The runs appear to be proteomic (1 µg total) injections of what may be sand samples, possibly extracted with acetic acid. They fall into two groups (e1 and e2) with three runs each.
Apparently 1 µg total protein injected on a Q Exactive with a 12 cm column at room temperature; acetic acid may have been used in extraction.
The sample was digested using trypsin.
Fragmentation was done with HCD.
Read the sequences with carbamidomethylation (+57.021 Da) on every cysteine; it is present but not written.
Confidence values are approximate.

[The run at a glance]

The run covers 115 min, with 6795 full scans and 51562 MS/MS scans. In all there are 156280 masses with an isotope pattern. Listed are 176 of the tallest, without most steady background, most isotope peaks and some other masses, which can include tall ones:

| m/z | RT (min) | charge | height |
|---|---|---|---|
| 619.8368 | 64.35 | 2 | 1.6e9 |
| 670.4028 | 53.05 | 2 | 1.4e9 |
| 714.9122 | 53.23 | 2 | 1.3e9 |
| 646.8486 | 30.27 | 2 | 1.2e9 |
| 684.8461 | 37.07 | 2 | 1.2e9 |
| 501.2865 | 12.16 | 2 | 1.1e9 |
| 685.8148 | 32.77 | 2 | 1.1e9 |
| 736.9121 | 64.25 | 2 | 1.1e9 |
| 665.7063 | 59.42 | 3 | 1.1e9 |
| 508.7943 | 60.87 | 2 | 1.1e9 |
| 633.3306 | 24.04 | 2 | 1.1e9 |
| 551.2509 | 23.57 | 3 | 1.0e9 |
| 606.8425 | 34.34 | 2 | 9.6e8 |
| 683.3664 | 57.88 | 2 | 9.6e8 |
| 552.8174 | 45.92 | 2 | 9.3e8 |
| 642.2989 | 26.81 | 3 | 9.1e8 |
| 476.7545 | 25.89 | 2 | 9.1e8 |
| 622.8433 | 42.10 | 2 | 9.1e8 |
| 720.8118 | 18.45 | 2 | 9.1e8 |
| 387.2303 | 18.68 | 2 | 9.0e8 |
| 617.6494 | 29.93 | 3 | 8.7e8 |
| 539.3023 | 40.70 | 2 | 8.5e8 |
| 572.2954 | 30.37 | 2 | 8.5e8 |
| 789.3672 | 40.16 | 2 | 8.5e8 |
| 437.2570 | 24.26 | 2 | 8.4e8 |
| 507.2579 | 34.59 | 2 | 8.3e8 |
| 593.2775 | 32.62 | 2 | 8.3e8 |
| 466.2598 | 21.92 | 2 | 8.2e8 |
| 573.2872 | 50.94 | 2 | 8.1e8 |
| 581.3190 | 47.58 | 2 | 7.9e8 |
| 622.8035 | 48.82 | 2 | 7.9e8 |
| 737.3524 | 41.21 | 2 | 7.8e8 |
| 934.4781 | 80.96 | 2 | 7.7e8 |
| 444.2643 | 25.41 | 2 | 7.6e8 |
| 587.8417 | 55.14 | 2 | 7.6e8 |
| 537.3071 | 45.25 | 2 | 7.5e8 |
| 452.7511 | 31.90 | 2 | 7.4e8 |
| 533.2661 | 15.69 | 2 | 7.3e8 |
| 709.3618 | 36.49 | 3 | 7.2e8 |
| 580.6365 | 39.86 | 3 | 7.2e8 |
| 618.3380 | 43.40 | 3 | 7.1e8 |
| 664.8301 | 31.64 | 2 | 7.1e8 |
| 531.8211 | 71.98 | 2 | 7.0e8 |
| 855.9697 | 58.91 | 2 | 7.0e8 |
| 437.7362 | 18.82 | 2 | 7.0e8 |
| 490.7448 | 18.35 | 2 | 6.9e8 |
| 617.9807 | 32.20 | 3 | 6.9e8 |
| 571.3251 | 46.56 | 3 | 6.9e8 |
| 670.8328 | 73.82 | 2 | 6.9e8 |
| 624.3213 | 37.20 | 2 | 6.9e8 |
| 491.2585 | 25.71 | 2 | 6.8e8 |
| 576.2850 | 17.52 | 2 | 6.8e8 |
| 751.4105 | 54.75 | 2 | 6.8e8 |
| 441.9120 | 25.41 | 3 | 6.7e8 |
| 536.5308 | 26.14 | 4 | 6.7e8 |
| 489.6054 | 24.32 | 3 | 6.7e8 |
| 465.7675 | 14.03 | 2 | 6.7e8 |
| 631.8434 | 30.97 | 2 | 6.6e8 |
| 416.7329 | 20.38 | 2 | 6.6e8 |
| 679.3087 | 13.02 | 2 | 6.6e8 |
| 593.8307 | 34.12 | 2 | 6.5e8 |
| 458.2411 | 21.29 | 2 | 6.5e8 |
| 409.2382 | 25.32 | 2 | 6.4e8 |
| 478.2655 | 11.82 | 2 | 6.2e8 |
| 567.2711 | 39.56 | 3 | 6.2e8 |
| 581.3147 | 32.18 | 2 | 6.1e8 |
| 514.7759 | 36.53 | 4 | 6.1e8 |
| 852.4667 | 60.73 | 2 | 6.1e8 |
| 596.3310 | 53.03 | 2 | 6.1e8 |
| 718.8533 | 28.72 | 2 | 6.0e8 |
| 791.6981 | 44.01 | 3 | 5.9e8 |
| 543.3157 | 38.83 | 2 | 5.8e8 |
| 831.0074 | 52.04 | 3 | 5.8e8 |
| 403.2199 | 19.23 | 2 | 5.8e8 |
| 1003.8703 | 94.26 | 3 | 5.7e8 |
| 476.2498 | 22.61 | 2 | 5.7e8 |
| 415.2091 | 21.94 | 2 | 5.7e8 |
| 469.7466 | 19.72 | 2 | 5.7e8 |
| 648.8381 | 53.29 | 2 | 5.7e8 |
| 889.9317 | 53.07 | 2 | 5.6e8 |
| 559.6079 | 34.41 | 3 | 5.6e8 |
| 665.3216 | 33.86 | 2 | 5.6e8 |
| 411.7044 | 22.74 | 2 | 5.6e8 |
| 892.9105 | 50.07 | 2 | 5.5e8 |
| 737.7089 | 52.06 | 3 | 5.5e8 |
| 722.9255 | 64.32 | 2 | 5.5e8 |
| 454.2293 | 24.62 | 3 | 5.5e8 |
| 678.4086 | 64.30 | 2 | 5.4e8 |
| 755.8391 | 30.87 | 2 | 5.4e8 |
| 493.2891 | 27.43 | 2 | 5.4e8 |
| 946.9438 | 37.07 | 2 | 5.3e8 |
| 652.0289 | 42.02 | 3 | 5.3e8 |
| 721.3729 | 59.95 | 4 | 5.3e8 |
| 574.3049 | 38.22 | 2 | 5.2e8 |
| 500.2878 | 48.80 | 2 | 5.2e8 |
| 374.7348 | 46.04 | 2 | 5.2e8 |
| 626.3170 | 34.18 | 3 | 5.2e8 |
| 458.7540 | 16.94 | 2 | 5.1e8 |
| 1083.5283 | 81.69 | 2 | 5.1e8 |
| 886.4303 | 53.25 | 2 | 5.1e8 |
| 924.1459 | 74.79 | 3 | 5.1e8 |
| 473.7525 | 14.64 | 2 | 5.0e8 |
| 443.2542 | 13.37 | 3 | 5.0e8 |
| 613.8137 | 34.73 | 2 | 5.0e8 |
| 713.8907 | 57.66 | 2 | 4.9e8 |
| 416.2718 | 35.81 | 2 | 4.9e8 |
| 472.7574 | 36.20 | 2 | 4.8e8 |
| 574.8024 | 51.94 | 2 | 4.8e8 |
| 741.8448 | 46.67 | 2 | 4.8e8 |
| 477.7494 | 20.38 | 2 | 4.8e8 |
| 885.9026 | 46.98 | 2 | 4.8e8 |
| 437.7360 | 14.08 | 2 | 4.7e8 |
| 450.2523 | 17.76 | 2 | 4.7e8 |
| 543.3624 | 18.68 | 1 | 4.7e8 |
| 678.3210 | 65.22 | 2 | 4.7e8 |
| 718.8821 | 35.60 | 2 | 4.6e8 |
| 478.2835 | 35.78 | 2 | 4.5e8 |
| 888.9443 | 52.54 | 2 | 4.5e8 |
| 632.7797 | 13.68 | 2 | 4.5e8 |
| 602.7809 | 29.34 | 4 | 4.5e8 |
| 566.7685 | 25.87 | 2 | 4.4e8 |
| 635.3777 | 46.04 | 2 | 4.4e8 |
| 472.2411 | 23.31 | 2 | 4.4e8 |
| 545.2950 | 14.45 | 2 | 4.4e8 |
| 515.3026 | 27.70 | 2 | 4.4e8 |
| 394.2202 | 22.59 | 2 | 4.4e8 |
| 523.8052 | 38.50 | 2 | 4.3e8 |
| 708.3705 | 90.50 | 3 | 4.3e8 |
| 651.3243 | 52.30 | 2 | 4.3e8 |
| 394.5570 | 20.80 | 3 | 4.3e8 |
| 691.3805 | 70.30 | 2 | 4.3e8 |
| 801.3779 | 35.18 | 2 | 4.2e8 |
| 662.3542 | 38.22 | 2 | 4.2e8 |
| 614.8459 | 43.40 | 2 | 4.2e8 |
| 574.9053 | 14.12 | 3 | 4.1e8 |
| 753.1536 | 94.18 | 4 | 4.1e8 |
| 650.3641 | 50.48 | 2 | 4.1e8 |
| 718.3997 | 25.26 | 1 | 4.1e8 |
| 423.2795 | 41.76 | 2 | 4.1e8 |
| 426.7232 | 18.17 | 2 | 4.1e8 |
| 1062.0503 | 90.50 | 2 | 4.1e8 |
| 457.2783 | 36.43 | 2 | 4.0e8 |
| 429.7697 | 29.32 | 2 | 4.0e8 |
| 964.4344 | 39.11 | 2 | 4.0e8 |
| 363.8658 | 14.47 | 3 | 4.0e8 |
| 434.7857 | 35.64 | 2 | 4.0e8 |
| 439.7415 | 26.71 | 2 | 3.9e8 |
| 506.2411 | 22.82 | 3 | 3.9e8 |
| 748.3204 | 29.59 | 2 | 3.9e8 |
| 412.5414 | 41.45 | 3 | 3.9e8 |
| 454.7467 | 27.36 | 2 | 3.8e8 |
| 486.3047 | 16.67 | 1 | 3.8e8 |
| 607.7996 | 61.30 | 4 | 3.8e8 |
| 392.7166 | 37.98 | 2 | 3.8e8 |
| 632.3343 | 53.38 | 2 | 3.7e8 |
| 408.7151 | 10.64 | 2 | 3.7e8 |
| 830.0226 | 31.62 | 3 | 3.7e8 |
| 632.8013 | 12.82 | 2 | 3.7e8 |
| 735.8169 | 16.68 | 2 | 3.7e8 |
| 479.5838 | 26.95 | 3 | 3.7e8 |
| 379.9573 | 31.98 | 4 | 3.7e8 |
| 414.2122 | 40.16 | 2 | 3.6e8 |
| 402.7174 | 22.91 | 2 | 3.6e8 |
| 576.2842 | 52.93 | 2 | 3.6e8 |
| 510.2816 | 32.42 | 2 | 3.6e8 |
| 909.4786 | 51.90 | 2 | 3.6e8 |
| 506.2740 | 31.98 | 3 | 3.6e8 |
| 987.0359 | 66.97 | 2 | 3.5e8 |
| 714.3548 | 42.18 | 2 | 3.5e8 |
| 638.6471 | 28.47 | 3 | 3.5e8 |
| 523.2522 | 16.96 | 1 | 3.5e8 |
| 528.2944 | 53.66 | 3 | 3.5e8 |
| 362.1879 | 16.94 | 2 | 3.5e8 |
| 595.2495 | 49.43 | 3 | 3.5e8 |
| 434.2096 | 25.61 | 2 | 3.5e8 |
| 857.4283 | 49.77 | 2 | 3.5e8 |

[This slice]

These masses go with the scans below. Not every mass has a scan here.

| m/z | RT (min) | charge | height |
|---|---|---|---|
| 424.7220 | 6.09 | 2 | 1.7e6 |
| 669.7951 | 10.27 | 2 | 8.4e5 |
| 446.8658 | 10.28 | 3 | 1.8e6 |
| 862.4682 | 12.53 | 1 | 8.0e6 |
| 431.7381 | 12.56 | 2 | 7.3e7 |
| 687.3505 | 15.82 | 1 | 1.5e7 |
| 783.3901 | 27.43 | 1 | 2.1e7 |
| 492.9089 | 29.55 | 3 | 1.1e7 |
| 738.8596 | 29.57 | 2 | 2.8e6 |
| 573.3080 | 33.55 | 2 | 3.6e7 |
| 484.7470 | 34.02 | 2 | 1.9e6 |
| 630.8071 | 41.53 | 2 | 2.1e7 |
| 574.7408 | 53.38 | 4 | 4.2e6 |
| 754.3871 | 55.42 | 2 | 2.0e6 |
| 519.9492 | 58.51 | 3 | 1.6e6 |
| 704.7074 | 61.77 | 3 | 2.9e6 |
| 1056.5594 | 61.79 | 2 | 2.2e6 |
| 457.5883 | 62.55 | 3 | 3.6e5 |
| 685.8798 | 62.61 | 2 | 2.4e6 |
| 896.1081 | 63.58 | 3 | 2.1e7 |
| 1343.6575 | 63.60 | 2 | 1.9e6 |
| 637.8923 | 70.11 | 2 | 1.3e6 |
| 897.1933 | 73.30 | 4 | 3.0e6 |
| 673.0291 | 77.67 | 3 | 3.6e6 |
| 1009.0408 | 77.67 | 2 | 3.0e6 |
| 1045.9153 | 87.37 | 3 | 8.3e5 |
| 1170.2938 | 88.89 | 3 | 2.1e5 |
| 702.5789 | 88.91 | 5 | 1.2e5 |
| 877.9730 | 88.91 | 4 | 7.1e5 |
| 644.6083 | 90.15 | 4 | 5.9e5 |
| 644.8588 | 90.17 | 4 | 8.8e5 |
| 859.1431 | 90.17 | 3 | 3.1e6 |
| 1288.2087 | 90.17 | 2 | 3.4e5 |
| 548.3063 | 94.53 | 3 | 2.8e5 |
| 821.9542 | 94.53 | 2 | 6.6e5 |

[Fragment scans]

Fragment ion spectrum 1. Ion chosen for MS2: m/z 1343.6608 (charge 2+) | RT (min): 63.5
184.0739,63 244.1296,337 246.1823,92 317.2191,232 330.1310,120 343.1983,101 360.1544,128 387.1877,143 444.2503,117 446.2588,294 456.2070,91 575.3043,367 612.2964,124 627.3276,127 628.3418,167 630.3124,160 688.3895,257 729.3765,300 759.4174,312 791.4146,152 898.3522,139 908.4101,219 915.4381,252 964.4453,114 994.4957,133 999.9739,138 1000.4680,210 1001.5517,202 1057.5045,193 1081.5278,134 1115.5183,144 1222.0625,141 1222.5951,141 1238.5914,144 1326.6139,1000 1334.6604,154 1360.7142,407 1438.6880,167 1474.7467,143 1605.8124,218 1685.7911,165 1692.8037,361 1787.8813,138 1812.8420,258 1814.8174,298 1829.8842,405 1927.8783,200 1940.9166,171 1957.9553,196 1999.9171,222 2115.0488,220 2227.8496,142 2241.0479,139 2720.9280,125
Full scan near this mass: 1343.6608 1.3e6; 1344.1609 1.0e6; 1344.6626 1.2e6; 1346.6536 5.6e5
Proposed peptide: SGVVTEGVQHSMNPFDEIALEEAVK
Certainty: high
Peak annotations:
- b3, 244.1296
- y2, 246.1823
- y3, 317.2191
- int(EEA), 330.1310
- b4, 343.1983
- int(PFD), 360.1544
- int(VTEG), 387.1877
- b5, 444.2503
- y4, 446.2588
- y5, 575.3043
- b7-18, 612.2964
- b7, 630.3124
- y6, 688.3895
- b8, 729.3765
- y7, 759.4174
- y16^2, 915.4381
- b18^2, 964.4453
- b10, 994.4957
- b19^2, 999.9739
- b19^2 iso1, 1000.4680
- y9, 1001.5517
- y19^2, 1057.5045
- b11, 1081.5278
- b13, 1326.6139
- precursor-18^2, 1334.6604
- y12, 1360.7142
- y13, 1474.7467
- y14, 1605.8124
- b16, 1685.7911
- y15, 1692.8037
- y16-17, 1812.8420
- b17, 1814.8174
- y16, 1829.8842
- b18, 1927.8783
- y17-17, 1940.9166
- y17, 1957.9553
- b21, 2241.0479

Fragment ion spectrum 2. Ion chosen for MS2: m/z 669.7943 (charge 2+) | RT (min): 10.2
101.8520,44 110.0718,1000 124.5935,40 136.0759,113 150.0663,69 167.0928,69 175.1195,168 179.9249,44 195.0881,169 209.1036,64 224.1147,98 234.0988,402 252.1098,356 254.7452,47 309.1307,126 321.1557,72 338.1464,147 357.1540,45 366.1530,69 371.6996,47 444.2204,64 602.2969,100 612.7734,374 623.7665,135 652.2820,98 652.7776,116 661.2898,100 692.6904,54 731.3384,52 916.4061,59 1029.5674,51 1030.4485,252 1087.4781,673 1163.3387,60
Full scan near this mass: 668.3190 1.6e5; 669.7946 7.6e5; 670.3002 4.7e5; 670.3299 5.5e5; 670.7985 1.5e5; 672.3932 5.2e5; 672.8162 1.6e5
Proposed peptide: GGHGGGGQETYYR
Certainty: high
Peak annotations:
- immonium H, 110.0718
- immonium Y, 136.0759
- int(GH-28), 167.0928
- y1, 175.1195
- int(GH), 195.0881
- a3, 224.1147
- b3-18, 234.0988
- b3, 252.1098
- b4, 309.1307
- y2-17, 321.1557
- b5, 366.1530
- y4, 602.2969
- y11^2, 612.7734
- precursor-17^2, 661.2898
- y5, 731.3384
- y9, 1030.4485
- y10, 1087.4781

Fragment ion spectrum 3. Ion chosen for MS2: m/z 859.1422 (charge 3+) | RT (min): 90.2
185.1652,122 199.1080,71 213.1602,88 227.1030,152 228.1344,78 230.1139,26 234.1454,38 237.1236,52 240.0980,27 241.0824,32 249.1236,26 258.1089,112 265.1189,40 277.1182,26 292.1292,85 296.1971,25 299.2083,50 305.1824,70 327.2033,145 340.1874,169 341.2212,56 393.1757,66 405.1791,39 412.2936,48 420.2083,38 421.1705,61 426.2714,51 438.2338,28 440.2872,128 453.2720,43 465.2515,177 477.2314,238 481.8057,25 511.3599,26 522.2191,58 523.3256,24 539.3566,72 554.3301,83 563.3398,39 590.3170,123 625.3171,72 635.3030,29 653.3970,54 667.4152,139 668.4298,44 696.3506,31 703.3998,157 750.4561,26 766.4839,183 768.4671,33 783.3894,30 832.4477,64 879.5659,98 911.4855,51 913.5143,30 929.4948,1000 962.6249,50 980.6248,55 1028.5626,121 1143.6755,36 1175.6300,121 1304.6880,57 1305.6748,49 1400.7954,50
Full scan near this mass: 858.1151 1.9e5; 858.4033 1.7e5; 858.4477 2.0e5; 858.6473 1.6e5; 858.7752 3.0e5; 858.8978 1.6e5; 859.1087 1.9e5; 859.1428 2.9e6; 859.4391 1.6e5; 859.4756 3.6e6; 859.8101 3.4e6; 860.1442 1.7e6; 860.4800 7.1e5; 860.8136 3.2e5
Proposed peptide: IVGGIVQVITYQEFVPELIGDASK
Certainty: high
Peak annotations:
- a2, 185.1652
- int(PE-28), 199.1080
- b2, 213.1602
- int(PE), 227.1030
- int(VQ), 228.1344
- y5-18^2, 230.1139
- y2, 234.1454
- int(TY-28), 237.1236
- int(QE-18), 240.0980
- int(EF-28), 249.1236
- int(QE), 258.1089
- int(TY), 265.1189
- int(EF), 277.1182
- int(YQ), 292.1292
- a4, 299.2083
- y3, 305.1824
- b4, 327.2033
- int(PEL), 340.1874
- int(IVQ), 341.2212
- int(TYQ), 393.1757
- int(QEF), 405.1791
- a5, 412.2936
- y4, 420.2083
- int(YQE), 421.1705
- b5, 440.2872
- int(PELI), 453.2720
- y9^2, 465.2515
- y5, 477.2314
- a6, 511.3599
- int(TYQE), 522.2191
- b6, 539.3566
- y6, 590.3170
- int(PELIGD), 625.3171
- b7, 667.4152
- y7, 703.3998
- b8, 766.4839
- y8, 832.4477
- b9, 879.5659
- y9-18, 911.4855
- y9, 929.4948
- b10, 980.6248
- y10, 1028.5626
- b11, 1143.6755
- y11, 1175.6300

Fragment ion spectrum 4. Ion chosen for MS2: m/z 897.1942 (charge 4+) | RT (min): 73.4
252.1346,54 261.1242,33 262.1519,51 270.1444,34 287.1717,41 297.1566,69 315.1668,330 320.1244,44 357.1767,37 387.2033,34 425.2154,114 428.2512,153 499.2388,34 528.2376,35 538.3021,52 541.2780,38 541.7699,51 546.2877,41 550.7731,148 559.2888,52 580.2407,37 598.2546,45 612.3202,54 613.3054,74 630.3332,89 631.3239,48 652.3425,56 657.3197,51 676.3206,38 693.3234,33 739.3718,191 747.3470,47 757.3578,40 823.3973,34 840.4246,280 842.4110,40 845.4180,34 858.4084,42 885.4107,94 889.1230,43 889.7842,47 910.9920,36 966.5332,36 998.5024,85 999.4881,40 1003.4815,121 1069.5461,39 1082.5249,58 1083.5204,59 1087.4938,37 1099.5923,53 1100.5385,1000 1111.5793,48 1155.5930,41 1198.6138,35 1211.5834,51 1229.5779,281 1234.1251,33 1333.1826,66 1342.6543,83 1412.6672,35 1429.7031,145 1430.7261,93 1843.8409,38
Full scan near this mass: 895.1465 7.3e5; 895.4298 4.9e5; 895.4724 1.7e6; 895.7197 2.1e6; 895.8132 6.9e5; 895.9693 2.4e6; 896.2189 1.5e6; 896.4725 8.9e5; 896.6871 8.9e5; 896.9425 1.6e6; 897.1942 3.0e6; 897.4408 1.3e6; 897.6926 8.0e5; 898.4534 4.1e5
Proposed peptide: NSLLMAPMPTASTAQILGNNESIEPYTSNIYSR at M+2
Certainty: fairly high
Peak annotations:
- int(PTA-18), 252.1346
- int(PY), 261.1242
- y2, 262.1519
- int(PTA), 270.1444
- a3, 287.1717
- b3-18, 297.1566
- b3, 315.1668
- int(PTAS), 357.1767
- y3, 425.2154
- b4, 428.2512
- y4, 538.3021
- b5-18, 541.2780
- y9-18^2, 541.7699
- y9^2, 550.7731
- b5, 559.2888
- b6-18, 612.3202
- b6-17, 613.3054
- b6, 630.3332
- y5, 652.3425
- y6, 739.3718
- y7-17, 823.3973
- y7, 840.4246
- b8, 858.4084
- y15-17^2, 885.4107
- y8, 1003.4815
- y9-18, 1082.5249
- y9-17, 1083.5204
- y9, 1100.5385
- y10-18, 1211.5834
- y10, 1229.5779
- y11, 1342.6543
- y12-17, 1412.6672
- y12, 1429.7031
- y16, 1843.8409

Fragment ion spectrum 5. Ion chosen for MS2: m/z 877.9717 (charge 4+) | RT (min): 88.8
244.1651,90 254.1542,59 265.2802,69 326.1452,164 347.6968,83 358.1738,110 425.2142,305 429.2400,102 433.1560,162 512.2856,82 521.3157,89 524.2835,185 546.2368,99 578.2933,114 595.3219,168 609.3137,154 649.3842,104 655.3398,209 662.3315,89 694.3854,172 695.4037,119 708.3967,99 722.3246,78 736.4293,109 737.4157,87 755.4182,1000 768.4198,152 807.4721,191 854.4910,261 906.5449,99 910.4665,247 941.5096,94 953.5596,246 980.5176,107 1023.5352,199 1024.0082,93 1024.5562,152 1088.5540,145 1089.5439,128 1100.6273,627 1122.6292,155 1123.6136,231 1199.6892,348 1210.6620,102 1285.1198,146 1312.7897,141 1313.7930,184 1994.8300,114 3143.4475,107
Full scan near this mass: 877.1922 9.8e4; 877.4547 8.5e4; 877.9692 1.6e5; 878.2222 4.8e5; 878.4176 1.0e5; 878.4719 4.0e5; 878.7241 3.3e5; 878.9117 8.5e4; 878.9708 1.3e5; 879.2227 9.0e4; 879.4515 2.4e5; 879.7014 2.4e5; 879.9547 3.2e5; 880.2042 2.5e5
Proposed peptide: VLPNNVVAVTDLVESCEGSNVLVFVVPHQFVK
Certainty: fairly high
Peak annotations:
- int(PNN), 326.1452
- int(GSNV), 358.1738
- int(PNNV), 425.2142
- y4, 521.3157
- int(PNNVV), 524.2835
- int(PNNVVA), 595.3219
- int(PHQFV), 609.3137
- b7, 736.4293
- y6, 755.4182
- b8, 807.4721
- y7, 854.4910
- b9, 906.5449
- y8, 953.5596
- y18^2, 1023.5352
- y9, 1100.6273
- b11, 1122.6292
- y10, 1199.6892
- y11, 1312.7897
- y11 iso1, 1313.7930

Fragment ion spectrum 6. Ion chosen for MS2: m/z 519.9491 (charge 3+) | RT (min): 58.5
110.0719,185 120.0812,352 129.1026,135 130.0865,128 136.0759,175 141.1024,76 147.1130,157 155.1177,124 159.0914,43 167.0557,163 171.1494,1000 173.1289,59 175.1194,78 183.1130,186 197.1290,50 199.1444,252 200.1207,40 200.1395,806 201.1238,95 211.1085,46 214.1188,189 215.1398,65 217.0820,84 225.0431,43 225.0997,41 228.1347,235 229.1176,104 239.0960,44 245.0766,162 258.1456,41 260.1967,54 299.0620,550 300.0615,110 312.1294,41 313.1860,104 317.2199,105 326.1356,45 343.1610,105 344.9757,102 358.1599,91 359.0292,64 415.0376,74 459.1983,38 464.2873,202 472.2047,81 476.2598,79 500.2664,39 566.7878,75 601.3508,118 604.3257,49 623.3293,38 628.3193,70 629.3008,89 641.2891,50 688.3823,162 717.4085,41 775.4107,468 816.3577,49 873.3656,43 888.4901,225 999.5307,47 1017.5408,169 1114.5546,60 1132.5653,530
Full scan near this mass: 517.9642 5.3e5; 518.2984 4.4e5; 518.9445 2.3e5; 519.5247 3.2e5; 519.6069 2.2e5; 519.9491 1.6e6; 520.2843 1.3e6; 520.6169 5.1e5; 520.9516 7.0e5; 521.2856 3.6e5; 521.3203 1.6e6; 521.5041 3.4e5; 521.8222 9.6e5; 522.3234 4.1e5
Proposed peptide: VVNIDELSSHFGLK
Certainty: high
Peak annotations:
- immonium H, 110.0719
- immonium F, 120.0812
- y1-18, 129.1026
- y1-17, 130.0865
- y1, 147.1130
- a2, 171.1494
- int(LS-28), 173.1289
- int(LS-18), 183.1130
- b2, 199.1444
- int(NI-28), 200.1395
- int(LS), 201.1238
- int(VN), 214.1188
- int(DE-28), 217.0820
- int(SH), 225.0997
- int(NI), 228.1347
- int(ID), 229.1176
- int(DE), 245.0766
- y2, 260.1967
- int(SSH), 312.1294
- b3, 313.1860
- y3, 317.2199
- int(NID), 343.1610
- int(IDE), 358.1599
- int(SSHF), 459.1983
- y4, 464.2873
- int(NIDE), 472.2047
- y9-18^2, 500.2664
- y10^2, 566.7878
- y5, 601.3508
- y11^2, 623.3293
- y6, 688.3823
- y7, 775.4107
- y8, 888.4901
- y9-18, 999.5307
- y9, 1017.5408
- y10-18, 1114.5546
- y10, 1132.5653

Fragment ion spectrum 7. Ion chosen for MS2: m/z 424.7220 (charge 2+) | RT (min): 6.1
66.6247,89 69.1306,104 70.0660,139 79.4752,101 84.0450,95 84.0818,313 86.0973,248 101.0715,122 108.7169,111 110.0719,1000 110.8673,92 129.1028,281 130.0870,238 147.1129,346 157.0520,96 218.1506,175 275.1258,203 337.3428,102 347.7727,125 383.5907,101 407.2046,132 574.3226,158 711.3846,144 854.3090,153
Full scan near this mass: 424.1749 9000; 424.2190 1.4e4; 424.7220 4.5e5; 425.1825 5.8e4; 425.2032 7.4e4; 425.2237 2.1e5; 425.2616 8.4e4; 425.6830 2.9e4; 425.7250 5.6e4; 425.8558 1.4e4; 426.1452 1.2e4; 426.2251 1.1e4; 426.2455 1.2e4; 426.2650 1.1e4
Proposed peptide: HHAEQVK
Certainty: low
Not ruled out: HHQALDK [very low]
The evidence is split between these peptides.
Peak annotations, assuming the first:
- immonium E-18, 84.0450
- immonium K-17, 84.0818
- immonium Q, 101.0715
- immonium H, 110.0719
- y1-18, 129.1028
- y1-17, 130.0870
- y1, 147.1129
- b2, 275.1258
- y5, 574.3226
- y6, 711.3846

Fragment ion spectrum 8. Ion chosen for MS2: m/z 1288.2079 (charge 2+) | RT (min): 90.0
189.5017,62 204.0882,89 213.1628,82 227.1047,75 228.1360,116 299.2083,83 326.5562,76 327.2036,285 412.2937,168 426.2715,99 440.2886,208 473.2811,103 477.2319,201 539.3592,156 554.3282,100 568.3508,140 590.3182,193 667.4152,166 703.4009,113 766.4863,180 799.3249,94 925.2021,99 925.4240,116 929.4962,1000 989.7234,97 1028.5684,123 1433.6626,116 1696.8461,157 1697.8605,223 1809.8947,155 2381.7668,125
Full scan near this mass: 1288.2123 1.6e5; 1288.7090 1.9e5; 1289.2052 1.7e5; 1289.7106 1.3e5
Same neutral mass as scan 3, at another charge and at about the same time. Shared peaks include that scan's b6, b7, b8, y5, y6, y7, y9 and y10.
Proposed peptide: IVGGIVQVITYQEFVPELIGDASK
Certainty: high
Peak annotations:
- b2, 213.1628
- int(PE), 227.1047
- int(VQ), 228.1360
- a4, 299.2083
- b4, 327.2036
- a5, 412.2937
- b5, 440.2886
- y5, 477.2319
- b6, 539.3592
- y6, 590.3182
- b7, 667.4152
- y7, 703.4009
- b8, 766.4863
- y9, 929.4962
- y10, 1028.5684
- y15, 1696.8461
- y15 iso1, 1697.8605

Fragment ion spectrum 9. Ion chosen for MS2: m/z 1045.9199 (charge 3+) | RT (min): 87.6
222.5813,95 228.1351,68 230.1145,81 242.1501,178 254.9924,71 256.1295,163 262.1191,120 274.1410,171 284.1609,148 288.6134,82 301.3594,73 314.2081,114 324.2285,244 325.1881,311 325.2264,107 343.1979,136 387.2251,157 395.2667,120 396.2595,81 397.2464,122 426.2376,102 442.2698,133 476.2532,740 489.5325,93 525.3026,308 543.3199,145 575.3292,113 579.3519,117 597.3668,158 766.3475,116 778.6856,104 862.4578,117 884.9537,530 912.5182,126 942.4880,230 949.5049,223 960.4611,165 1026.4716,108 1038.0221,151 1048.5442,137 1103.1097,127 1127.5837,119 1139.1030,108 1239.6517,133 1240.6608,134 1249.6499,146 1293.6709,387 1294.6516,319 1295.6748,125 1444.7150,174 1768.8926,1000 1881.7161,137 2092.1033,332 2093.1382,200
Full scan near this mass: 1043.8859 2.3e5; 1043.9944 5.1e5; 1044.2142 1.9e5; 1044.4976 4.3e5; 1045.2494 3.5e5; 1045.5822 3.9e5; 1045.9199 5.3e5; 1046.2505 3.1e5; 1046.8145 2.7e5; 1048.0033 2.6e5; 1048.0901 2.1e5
Proposed peptide: SLLQTITTALPIIPNLTESHSLSQVPTMK at M+2
Certainty: fairly high
Peak annotations:
- int(NL), 228.1351
- y4-17^2, 230.1145
- int(LQ), 242.1501
- int(TTA-18), 256.1295
- int(TTA), 274.1410
- b3, 314.2081
- int(LPI), 324.2285
- int(IPN), 325.1881
- int(LQT), 343.1979
- int(ITTA), 387.2251
- int(ALPI), 395.2667
- int(PNLT), 426.2376
- b4, 442.2698
- y4, 476.2532
- b5-18, 525.3026
- b5, 543.3199
- y5, 575.3292
- y16^2, 884.9537
- b9-17, 912.5182
- y20^2, 1103.1097
- y10, 1127.5837
- y23^2, 1239.6517
- y13, 1444.7150
- y16, 1768.8926
- y19, 2092.1033

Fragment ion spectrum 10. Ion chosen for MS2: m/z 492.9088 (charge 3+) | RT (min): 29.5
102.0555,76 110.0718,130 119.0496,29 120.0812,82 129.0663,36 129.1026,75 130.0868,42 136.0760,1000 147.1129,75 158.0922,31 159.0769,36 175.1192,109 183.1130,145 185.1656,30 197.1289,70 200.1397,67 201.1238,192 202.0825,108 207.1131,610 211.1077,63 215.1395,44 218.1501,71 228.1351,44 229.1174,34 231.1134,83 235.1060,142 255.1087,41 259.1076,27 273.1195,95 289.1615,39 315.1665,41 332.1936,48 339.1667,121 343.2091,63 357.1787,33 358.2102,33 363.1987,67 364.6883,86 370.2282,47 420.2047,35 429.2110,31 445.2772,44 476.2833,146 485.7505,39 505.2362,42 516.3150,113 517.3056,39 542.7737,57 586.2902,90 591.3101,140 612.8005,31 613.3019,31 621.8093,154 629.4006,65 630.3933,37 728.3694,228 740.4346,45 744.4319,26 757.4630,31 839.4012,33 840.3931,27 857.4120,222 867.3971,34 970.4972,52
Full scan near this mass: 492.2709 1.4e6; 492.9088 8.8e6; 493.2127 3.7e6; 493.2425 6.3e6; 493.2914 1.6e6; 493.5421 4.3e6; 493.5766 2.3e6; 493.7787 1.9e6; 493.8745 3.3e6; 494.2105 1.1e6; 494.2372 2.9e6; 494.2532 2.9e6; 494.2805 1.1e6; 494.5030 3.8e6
Proposed peptide: AYASNIEHDISTR
Certainty: high
Peak annotations:
- immonium E, 102.0555
- immonium H, 110.0718
- immonium Y, 136.0760
- y1-17, 158.0922
- int(AS), 159.0769
- y1, 175.1192
- int(IS-18), 183.1130
- int(NI-28), 200.1397
- int(IS), 201.1238
- int(SN), 202.0825
- a2, 207.1131
- int(NI), 228.1351
- b2, 235.1060
- int(ASN-18), 255.1087
- int(ASN), 273.1195
- int(SNI), 315.1665
- y3, 363.1987
- y6^2, 364.6883
- y7-18^2, 420.2047
- y7^2, 429.2110
- y4, 476.2833
- y8^2, 485.7505
- y9^2, 542.7737
- y10^2, 586.2902
- y5, 591.3101
- y11-18^2, 612.8005
- y11-18^2 iso1, 613.3019
- y11^2, 621.8093
- y6, 728.3694
- y7-18, 839.4012
- y7-17, 840.3931
- y7, 857.4120
- y8, 970.4972
Likely interfering peptide: EVQLALNAK (2+, m/z 493.29): y1 147.1129, y2 218.1501, b2 229.1174, y3 332.1936, b3 357.1787, y4 445.2772, y5 516.3150, y6 629.4006, y7 757.4630

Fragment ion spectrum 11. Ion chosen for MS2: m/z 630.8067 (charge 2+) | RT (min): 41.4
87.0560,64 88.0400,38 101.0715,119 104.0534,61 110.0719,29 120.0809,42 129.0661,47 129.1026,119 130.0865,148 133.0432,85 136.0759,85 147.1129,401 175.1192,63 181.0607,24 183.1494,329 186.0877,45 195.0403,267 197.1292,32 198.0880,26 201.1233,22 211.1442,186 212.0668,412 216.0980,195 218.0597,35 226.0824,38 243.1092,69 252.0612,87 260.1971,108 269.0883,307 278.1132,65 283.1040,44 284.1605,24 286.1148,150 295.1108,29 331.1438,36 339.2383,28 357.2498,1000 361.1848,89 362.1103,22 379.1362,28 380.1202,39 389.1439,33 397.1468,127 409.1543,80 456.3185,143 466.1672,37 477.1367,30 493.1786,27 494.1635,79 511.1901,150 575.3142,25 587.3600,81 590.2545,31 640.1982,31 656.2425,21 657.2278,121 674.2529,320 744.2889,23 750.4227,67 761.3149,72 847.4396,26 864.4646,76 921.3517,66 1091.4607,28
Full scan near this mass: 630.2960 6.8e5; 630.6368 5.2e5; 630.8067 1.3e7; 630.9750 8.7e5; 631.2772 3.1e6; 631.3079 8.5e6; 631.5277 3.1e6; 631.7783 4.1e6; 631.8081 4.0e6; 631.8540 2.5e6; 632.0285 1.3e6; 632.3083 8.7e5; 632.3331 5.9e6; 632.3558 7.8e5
Proposed peptide: N[Ammonia-loss]NGQNYMVPIK
Certainty: very low
Not ruled out: NN[Ammonia-loss]GQNYMVPIK [very low]
Positional isomers that this scan does not fully resolve.
Peak annotations, assuming the first:
- immonium N, 87.0560
- immonium Q, 101.0715
- immonium M, 104.0534
- y1-18, 129.1026
- y1-17, 130.0865
- immonium Y, 136.0759
- y1, 147.1129
- int(PI-28), 183.1494
- int(GQ), 186.0877
- b2-17, 195.0403
- int(VP), 197.1292
- int(PI), 211.1442
- b2, 212.0668
- int(QN), 243.1092
- b3-17, 252.0612
- y2, 260.1971
- b3, 269.0883
- int(NY), 278.1132
- int(YM), 295.1108
- y3-18, 339.2383
- y3, 357.2498
- b4-18, 379.1362
- b4-17, 380.1202
- b4, 397.1468
- int(NYM), 409.1543
- y4, 456.3185
- b5-18, 493.1786
- b5-17, 494.1635
- b5, 511.1901
- y5, 587.3600
- b6-18, 656.2425
- b6-17, 657.2278
- b6, 674.2529
- y6, 750.4227
- y7-17, 847.4396
- y7, 864.4646

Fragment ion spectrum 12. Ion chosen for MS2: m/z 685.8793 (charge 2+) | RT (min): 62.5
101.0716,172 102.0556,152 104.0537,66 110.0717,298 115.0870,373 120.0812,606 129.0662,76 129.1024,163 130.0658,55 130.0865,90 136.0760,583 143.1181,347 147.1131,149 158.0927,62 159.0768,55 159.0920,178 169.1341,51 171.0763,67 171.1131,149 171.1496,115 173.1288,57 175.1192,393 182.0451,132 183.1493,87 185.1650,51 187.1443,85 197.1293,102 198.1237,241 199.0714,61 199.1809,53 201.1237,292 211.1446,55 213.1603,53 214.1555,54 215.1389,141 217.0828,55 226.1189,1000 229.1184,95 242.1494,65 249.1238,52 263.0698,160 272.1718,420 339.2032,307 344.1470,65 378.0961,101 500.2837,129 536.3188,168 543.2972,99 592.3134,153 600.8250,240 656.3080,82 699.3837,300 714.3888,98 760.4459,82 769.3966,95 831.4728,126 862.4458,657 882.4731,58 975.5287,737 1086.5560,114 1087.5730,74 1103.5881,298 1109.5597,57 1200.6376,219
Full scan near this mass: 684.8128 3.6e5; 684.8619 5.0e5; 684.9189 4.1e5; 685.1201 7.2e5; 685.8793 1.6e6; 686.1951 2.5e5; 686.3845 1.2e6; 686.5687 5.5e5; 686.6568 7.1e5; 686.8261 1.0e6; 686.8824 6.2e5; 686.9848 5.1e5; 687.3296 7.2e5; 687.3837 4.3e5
Proposed peptide: AVPQLYYFTIR
Certainty: high
Peak annotations:
- immonium Q, 101.0716
- immonium F, 120.0812
- immonium Y, 136.0760
- a2, 143.1181
- y1-17, 158.0927
- int(VP-28), 169.1341
- b2, 171.1131
- y1, 175.1192
- int(TI-28), 187.1443
- int(VP), 197.1293
- int(PQ-28), 198.1237
- int(QL-28), 214.1555
- int(TI), 215.1389
- int(PQ), 226.1189
- int(QL), 242.1494
- int(FT), 249.1238
- int(PQL), 339.2032
- y4, 536.3188
- y8-18^2, 543.2972
- y9-17^2, 592.3134
- y9^2, 600.8250
- y5, 699.3837
- y6, 862.4458
- y7, 975.5287
- y8-17, 1086.5560
- y8, 1103.5881
- y9, 1200.6376

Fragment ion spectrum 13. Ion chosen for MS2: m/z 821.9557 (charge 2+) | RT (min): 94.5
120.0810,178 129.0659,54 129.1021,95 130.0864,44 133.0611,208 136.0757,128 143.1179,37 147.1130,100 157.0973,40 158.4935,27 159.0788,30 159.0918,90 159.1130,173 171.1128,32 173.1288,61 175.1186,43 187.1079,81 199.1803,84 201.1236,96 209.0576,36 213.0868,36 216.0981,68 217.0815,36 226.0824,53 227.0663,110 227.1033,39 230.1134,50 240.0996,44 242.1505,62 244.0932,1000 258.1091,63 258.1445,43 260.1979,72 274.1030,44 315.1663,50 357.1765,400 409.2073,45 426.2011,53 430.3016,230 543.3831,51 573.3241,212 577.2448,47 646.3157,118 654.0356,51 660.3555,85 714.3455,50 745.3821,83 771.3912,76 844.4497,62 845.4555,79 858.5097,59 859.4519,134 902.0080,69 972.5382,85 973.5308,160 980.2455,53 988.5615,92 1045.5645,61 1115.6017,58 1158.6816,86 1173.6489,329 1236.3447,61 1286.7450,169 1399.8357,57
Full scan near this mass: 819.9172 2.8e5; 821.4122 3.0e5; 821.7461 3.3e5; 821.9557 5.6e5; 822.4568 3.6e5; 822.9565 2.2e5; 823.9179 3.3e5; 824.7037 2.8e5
Proposed peptide: DQLISIDEWIGLLK
Certainty: high
Peak annotations:
- y1-18, 129.1021
- y1-17, 130.0864
- int(IG-28), 143.1179
- y1, 147.1130
- immonium W, 159.0918
- int(IG), 171.1128
- int(IS-28), 173.1288
- int(IS), 201.1236
- a2, 216.0981
- b2-18, 226.0824
- b2-17, 227.0663
- int(QL), 242.1505
- b2, 244.0932
- y2, 260.1979
- b3, 357.1765
- y4, 430.3016
- y5, 543.3831
- y7, 858.5097
- y8, 973.5308
- y10, 1173.6489
- y11, 1286.7450
- y12, 1399.8357

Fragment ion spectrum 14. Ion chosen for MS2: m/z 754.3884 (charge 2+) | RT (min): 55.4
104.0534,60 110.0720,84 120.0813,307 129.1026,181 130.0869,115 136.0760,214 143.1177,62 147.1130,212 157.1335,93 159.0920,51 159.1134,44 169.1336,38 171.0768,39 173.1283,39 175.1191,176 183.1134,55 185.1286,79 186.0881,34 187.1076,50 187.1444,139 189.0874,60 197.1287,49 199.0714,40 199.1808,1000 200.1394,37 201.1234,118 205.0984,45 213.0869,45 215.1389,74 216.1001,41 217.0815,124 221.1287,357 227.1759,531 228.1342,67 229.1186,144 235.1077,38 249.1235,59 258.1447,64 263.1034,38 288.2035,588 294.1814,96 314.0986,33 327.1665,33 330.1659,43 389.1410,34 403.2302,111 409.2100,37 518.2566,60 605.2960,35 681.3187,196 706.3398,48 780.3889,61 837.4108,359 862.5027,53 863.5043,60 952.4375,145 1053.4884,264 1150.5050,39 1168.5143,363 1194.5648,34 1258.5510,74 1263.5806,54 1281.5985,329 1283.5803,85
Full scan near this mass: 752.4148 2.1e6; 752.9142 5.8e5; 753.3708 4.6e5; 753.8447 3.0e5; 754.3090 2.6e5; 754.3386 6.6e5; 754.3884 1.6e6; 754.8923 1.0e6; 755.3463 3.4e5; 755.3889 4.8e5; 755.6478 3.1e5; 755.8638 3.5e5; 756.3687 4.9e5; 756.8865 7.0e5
Proposed peptide: LIIDTDGVYDDIR
Certainty: high
Peak annotations:
- immonium Y, 136.0760
- y1, 175.1191
- int(DT-28), 189.0874
- int(DT-18), 199.0714
- a2, 199.1808
- int(ID-28), 201.1234
- int(DT), 217.0815
- b2, 227.1759
- int(ID), 229.1186
- y2, 288.2035
- int(IDT), 330.1659
- y3, 403.2302
- y4, 518.2566
- y5, 681.3187
- y6, 780.3889
- y7, 837.4108
- y8, 952.4375
- y9, 1053.4884
- y10-18, 1150.5050
- y10, 1168.5143
- y11-18, 1263.5806
- y11, 1281.5985

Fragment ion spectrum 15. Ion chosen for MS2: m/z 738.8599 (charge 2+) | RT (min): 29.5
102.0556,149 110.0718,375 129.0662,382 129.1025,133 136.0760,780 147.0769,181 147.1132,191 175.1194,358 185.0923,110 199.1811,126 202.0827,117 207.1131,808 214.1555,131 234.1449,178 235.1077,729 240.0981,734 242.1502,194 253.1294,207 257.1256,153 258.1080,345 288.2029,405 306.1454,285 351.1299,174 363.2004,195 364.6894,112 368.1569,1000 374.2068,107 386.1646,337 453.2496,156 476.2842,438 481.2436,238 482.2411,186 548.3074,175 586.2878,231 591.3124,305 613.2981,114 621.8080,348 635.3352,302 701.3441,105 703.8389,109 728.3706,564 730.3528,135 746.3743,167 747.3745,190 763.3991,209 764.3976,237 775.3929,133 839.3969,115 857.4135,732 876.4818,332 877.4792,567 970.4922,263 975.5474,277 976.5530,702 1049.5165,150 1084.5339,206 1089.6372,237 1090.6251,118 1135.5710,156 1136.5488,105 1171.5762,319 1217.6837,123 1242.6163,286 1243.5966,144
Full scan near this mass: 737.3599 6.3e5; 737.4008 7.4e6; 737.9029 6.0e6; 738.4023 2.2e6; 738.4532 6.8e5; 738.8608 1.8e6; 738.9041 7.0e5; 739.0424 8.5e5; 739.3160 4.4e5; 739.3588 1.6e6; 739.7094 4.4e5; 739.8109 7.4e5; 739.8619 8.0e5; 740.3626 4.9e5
The same neutral mass as scan 10, at another charge and at about the same time. The peaks in common include scan 10's y4, y5, y6, y6^2, y7, y8, y10^2 and y11^2.
Proposed peptide: AYASNIEHDISTR
Certainty: high
Peak annotations:
- immonium E, 102.0556
- immonium H, 110.0718
- immonium Y, 136.0760
- y1, 175.1194
- int(SN), 202.0827
- a2, 207.1131
- b2, 235.1077
- b3, 306.1454
- y3, 363.2004
- y6^2, 364.6894
- y4, 476.2842
- y10^2, 586.2878
- y5, 591.3124
- y11-17^2, 613.2981
- y11^2, 621.8080
- y6, 728.3706
- precursor-17^2, 730.3528
- y7-18, 839.3969
- y7, 857.4135
- y8, 970.4922
- y9, 1084.5339
- y10, 1171.5762
- y11, 1242.6163
Likely interfering peptide: EQQIVIQSSGGLSK (2+, m/z 737.40): y1 147.1132, y2 234.1449, b2 258.1080, y6 548.3074, y7 635.3352, y8 763.3991, y9 876.4818, y10 975.5474

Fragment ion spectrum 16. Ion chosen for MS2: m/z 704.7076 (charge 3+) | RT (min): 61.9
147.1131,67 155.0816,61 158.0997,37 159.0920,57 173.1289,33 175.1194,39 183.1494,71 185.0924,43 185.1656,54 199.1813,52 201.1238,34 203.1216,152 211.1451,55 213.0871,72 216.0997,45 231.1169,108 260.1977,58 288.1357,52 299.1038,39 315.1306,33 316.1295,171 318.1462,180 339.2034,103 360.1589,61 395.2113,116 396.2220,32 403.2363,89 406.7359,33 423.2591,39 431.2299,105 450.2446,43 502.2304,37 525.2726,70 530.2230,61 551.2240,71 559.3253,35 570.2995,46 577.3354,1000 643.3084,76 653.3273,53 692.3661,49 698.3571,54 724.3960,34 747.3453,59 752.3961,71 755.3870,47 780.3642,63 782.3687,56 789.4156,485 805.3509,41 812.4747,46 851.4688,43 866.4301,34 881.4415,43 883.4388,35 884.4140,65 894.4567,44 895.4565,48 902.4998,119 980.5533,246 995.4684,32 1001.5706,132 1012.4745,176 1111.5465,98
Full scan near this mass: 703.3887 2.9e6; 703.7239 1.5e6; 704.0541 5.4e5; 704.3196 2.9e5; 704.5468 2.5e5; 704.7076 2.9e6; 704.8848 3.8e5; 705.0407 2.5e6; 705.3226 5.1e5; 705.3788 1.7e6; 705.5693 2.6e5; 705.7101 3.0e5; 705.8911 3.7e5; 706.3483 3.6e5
Proposed peptide: MVEPIQGEAGVVLPDPGYLK
Certainty: high
Peak annotations:
- y1, 147.1131
- int(PG), 155.0816
- int(PI-28), 183.1494
- int(PD-28), 185.0924
- a2, 203.1216
- int(PI), 211.1451
- int(PD), 213.0871
- b2, 231.1169
- y2, 260.1977
- int(QGE), 315.1306
- int(PGY), 318.1462
- int(PIQ), 339.2034
- b3, 360.1589
- y7^2, 395.2113
- int(PIQG), 396.2220
- y3, 423.2591
- int(PGYL), 431.2299
- int(PDPGY), 530.2230
- b5, 570.2995
- y5, 577.3354
- int(PDPGYL), 643.3084
- y6, 692.3661
- b6, 698.3571
- y7, 789.4156
- b8, 884.4140
- y8, 902.4998
- y9, 1001.5706
- b10, 1012.4745
- b11, 1111.5465

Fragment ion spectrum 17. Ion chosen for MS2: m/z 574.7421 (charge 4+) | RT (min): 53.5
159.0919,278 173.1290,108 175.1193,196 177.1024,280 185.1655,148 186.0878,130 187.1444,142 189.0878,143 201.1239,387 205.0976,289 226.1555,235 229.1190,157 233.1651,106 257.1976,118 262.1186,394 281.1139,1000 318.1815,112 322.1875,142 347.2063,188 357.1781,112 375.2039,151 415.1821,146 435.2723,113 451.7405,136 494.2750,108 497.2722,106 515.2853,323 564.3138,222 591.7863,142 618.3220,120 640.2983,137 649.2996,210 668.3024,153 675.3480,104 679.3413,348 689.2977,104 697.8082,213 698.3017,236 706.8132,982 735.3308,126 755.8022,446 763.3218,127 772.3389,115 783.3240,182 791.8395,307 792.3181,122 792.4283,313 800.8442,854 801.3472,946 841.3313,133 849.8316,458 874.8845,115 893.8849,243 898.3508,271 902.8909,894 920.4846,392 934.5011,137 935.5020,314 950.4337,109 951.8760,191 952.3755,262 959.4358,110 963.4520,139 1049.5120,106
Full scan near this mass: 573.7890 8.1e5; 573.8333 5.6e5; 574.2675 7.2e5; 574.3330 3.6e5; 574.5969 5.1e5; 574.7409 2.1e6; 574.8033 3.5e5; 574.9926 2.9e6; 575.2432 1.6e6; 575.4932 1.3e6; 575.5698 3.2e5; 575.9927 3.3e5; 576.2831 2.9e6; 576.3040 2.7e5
Proposed peptide: no reliable match

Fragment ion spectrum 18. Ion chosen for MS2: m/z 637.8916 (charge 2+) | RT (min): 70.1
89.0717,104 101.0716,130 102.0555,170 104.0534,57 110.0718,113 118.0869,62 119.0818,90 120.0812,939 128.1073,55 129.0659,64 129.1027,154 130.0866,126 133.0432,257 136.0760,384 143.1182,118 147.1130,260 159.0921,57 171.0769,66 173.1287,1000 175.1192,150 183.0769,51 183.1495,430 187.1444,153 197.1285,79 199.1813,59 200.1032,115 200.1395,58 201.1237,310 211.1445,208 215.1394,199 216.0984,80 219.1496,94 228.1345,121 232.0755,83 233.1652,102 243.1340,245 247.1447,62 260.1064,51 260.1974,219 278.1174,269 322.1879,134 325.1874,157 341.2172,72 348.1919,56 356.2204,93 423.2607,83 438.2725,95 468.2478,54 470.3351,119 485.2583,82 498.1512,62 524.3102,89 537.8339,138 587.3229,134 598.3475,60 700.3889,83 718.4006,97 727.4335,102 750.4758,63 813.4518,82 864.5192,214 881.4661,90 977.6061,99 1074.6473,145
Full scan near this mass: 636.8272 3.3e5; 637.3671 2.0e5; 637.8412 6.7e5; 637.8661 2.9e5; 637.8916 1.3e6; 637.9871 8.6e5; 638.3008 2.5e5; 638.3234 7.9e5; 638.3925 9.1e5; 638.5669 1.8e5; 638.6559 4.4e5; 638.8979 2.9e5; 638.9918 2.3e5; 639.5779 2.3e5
Proposed peptide: SIPLNLITYLK
Certainty: high
Peak annotations:
- y1-18, 129.1027
- y1-17, 130.0866
- immonium Y, 136.0760
- y1, 147.1130
- a2, 173.1287
- b2, 201.1237
- y2, 260.1974
- int(PLN), 325.1874
- int(LNL), 341.2172
- y3, 423.2607
- int(IPLN), 438.2725
- y4, 524.3102
- y9^2, 537.8339
- y6, 750.4758
- y7, 864.5192
- y8, 977.6061
- y9, 1074.6473

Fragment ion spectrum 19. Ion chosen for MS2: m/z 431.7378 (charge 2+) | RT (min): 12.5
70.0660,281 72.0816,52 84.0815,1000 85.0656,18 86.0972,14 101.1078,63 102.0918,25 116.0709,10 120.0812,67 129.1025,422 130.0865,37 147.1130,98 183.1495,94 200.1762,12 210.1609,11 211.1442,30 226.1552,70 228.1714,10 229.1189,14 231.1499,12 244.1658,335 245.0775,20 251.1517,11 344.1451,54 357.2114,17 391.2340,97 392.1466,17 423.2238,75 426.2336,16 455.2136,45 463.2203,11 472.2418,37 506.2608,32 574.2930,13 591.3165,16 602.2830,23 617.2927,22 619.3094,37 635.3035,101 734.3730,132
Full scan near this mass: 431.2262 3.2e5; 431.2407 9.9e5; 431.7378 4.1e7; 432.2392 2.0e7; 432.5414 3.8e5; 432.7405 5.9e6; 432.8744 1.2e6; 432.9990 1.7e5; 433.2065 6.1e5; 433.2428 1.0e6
Proposed peptide: KVEDFPK
Certainty: high
Peak annotations:
- immonium P, 70.0660
- immonium V, 72.0816
- immonium K-17, 84.0815
- a1, 101.1078
- immonium F, 120.0812
- y1-18, 129.1025
- y1-17, 130.0865
- y1, 147.1130
- a2, 200.1762
- b2-18, 210.1609
- b2-17, 211.1442
- y2-18, 226.1552
- b2, 228.1714
- int(VE), 229.1189
- y2, 244.1658
- int(ED), 245.0775
- int(VED), 344.1451
- b3, 357.2114
- y3, 391.2340
- int(EDF), 392.1466
- precursor-17^2, 423.2238
- b4-17, 455.2136
- b4, 472.2418
- y4, 506.2608
- a5, 591.3165
- b5-17, 602.2830
- y5-18, 617.2927
- b5, 619.3094
- y5, 635.3035
- y6, 734.3730

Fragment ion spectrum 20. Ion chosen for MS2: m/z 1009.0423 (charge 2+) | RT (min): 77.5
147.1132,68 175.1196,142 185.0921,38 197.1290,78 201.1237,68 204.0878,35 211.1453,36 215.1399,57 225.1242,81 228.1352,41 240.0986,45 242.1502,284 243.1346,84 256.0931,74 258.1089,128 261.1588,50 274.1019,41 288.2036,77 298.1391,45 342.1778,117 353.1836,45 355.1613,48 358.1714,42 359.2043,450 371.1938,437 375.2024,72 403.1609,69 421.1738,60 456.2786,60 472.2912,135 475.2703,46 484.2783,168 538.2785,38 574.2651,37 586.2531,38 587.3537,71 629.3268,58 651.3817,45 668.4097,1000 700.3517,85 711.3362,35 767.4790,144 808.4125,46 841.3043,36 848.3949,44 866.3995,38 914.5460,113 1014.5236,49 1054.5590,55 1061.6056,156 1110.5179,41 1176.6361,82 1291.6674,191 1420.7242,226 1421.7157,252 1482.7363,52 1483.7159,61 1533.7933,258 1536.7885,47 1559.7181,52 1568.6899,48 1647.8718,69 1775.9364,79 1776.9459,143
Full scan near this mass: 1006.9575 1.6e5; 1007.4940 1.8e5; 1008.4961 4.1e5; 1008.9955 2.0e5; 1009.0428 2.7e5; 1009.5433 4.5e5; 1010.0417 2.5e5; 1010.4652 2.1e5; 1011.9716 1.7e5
Proposed peptide: IQEILEDDFFVPVIPSR
Certainty: high
Peak annotations:
- y1, 175.1196
- int(PS), 185.0921
- int(VP), 197.1290
- int(IP), 211.1453
- int(EI-28), 215.1399
- b2-17, 225.1242
- int(QE-18), 240.0986
- b2, 242.1502
- int(EI), 243.1346
- int(QE), 258.1089
- y3-17, 342.1778
- b3-18, 353.1836
- y3, 359.2043
- b3, 371.1938
- y4, 472.2912
- b4, 484.2783
- y6-17, 651.3817
- y6, 668.4097
- y7, 767.4790
- y8, 914.5460
- y9, 1061.6056
- y10, 1176.6361
- y11, 1291.6674
- y12, 1420.7242
- y12 iso1, 1421.7157
- y13, 1533.7933
- y15, 1775.9364
- y15 iso1, 1776.9459

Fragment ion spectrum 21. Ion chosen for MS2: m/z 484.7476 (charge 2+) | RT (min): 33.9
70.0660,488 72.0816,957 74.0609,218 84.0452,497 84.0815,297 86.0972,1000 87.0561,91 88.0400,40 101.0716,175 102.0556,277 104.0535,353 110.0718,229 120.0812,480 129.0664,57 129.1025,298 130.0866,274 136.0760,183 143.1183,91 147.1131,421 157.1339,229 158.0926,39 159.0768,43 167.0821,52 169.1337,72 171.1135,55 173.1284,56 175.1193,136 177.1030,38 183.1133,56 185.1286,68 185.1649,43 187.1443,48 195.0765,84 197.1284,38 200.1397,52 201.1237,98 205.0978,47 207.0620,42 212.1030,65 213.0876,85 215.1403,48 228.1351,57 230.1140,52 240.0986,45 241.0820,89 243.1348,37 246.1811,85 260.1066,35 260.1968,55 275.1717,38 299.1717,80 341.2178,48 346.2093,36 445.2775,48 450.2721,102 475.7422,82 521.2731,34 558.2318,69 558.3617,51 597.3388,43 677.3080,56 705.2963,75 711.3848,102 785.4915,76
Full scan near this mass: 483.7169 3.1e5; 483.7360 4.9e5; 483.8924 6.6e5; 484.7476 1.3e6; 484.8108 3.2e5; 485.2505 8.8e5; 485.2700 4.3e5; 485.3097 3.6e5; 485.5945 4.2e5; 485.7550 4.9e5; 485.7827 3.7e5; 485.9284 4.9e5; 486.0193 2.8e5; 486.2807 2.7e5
Proposed peptide: QEGGFGFVK
Certainty: high
Peak annotations:
- immonium V, 72.0816
- immonium E-18, 84.0452
- immonium K-17, 84.0815
- a1, 101.0716
- immonium E, 102.0556
- immonium F, 120.0812
- y1-18, 129.1025
- y1-17, 130.0866
- y1, 147.1131
- a2, 230.1140
- b2-18, 240.0986
- b2-17, 241.0820
- y2, 246.1811
- y5^2, 299.1717
- y4, 450.2721
- precursor-18^2, 475.7422
- b6-18, 558.2318
- y5, 597.3388
- b7-18, 705.2963
- y7, 711.3848

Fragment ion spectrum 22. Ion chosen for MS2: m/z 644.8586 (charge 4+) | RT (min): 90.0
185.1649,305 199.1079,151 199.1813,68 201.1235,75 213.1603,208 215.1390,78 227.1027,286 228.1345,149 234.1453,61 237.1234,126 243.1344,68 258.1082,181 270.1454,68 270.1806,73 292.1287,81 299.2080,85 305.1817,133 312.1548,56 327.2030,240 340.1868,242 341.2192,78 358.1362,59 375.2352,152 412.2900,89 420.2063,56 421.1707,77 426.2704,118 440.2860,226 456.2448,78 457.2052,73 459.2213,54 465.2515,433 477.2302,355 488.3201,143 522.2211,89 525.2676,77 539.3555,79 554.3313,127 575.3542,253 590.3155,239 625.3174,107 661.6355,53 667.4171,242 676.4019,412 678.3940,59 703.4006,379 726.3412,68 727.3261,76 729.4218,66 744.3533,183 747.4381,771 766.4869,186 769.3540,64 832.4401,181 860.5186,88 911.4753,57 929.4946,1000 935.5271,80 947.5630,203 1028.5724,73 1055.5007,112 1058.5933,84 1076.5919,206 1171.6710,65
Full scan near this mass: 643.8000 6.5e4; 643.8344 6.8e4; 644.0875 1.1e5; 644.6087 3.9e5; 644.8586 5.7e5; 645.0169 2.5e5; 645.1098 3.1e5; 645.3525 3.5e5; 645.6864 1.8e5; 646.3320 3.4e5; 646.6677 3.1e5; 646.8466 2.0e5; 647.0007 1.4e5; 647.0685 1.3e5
Proposed peptide: IVGGIVQVITYQEFVPELIGDASK at M+1
Certainty: high
Peak annotations:
- a2, 185.1649
- int(PE-28), 199.1079
- b2, 213.1603
- int(IT), 215.1390
- int(PE), 227.1027
- int(VQ), 228.1345
- y2, 234.1453
- int(EL), 243.1344
- int(QE), 258.1082
- b3, 270.1806
- int(YQ), 292.1287
- a4, 299.2080
- y3, 305.1817
- b4, 327.2030
- int(PEL), 340.1868
- int(IVQ), 341.2192
- a5, 412.2900
- y4, 420.2063
- int(YQE), 421.1707
- b5, 440.2860
- y9-18^2, 456.2448
- y5-18, 459.2213
- y9^2, 465.2515
- y5, 477.2302
- int(TYQE), 522.2211
- b6, 539.3555
- y6, 590.3155
- int(PELIGD), 625.3174
- b7, 667.4171
- y7, 703.4006
- b8, 766.4869
- y8, 832.4401
- y9-18, 911.4753
- y9, 929.4946
- y10, 1028.5724

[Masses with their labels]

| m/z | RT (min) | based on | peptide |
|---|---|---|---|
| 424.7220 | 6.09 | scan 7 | HHAEQVK (only a guess) |
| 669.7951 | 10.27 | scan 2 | GGHGGGGQETYYR |
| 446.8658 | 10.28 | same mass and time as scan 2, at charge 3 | GGHGGGGQETYYR |
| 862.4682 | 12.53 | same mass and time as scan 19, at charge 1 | KVEDFPK |
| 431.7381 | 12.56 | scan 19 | KVEDFPK |
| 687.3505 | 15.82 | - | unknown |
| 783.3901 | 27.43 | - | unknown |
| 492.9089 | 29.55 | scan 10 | AYASNIEHDISTR |
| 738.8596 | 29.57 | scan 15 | AYASNIEHDISTR |
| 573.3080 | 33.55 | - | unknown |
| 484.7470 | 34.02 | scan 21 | QEGGFGFVK |
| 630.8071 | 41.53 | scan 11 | N[Ammonia-loss]NGQNYMVPIK (only a guess) |
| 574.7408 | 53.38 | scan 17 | unknown |
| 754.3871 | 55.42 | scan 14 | LIIDTDGVYDDIR |
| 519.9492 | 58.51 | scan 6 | VVNIDELSSHFGLK |
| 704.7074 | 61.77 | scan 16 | MVEPIQGEAGVVLPDPGYLK |
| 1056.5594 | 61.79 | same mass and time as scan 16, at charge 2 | MVEPIQGEAGVVLPDPGYLK |
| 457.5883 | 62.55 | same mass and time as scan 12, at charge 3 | AVPQLYYFTIR |
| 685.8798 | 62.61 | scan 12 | AVPQLYYFTIR |
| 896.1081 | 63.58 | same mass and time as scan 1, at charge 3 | SGVVTEGVQHSMNPFDEIALEEAVK |
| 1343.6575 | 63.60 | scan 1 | SGVVTEGVQHSMNPFDEIALEEAVK |
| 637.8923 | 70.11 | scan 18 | SIPLNLITYLK |
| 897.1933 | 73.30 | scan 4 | NSLLMAPMPTASTAQILGNNESIEPYTSNIYSR at M+2 |
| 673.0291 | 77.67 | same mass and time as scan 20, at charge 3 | IQEILEDDFFVPVIPSR |
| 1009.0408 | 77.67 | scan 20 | IQEILEDDFFVPVIPSR |
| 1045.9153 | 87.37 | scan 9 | SLLQTITTALPIIPNLTESHSLSQVPTMK at M+2 |
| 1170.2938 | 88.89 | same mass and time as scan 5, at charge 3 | VLPNNVVAVTDLVESCEGSNVLVFVVPHQFVK |
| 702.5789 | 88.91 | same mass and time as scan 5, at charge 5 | VLPNNVVAVTDLVESCEGSNVLVFVVPHQFVK |
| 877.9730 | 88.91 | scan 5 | VLPNNVVAVTDLVESCEGSNVLVFVVPHQFVK |
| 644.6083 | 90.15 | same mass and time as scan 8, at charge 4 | IVGGIVQVITYQEFVPELIGDASK |
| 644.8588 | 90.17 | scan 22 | IVGGIVQVITYQEFVPELIGDASK at M+1 |
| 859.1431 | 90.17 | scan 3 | IVGGIVQVITYQEFVPELIGDASK |
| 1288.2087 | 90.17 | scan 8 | IVGGIVQVITYQEFVPELIGDASK |
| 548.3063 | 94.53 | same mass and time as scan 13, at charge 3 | DQLISIDEWIGLLK |
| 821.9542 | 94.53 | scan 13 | DQLISIDEWIGLLK |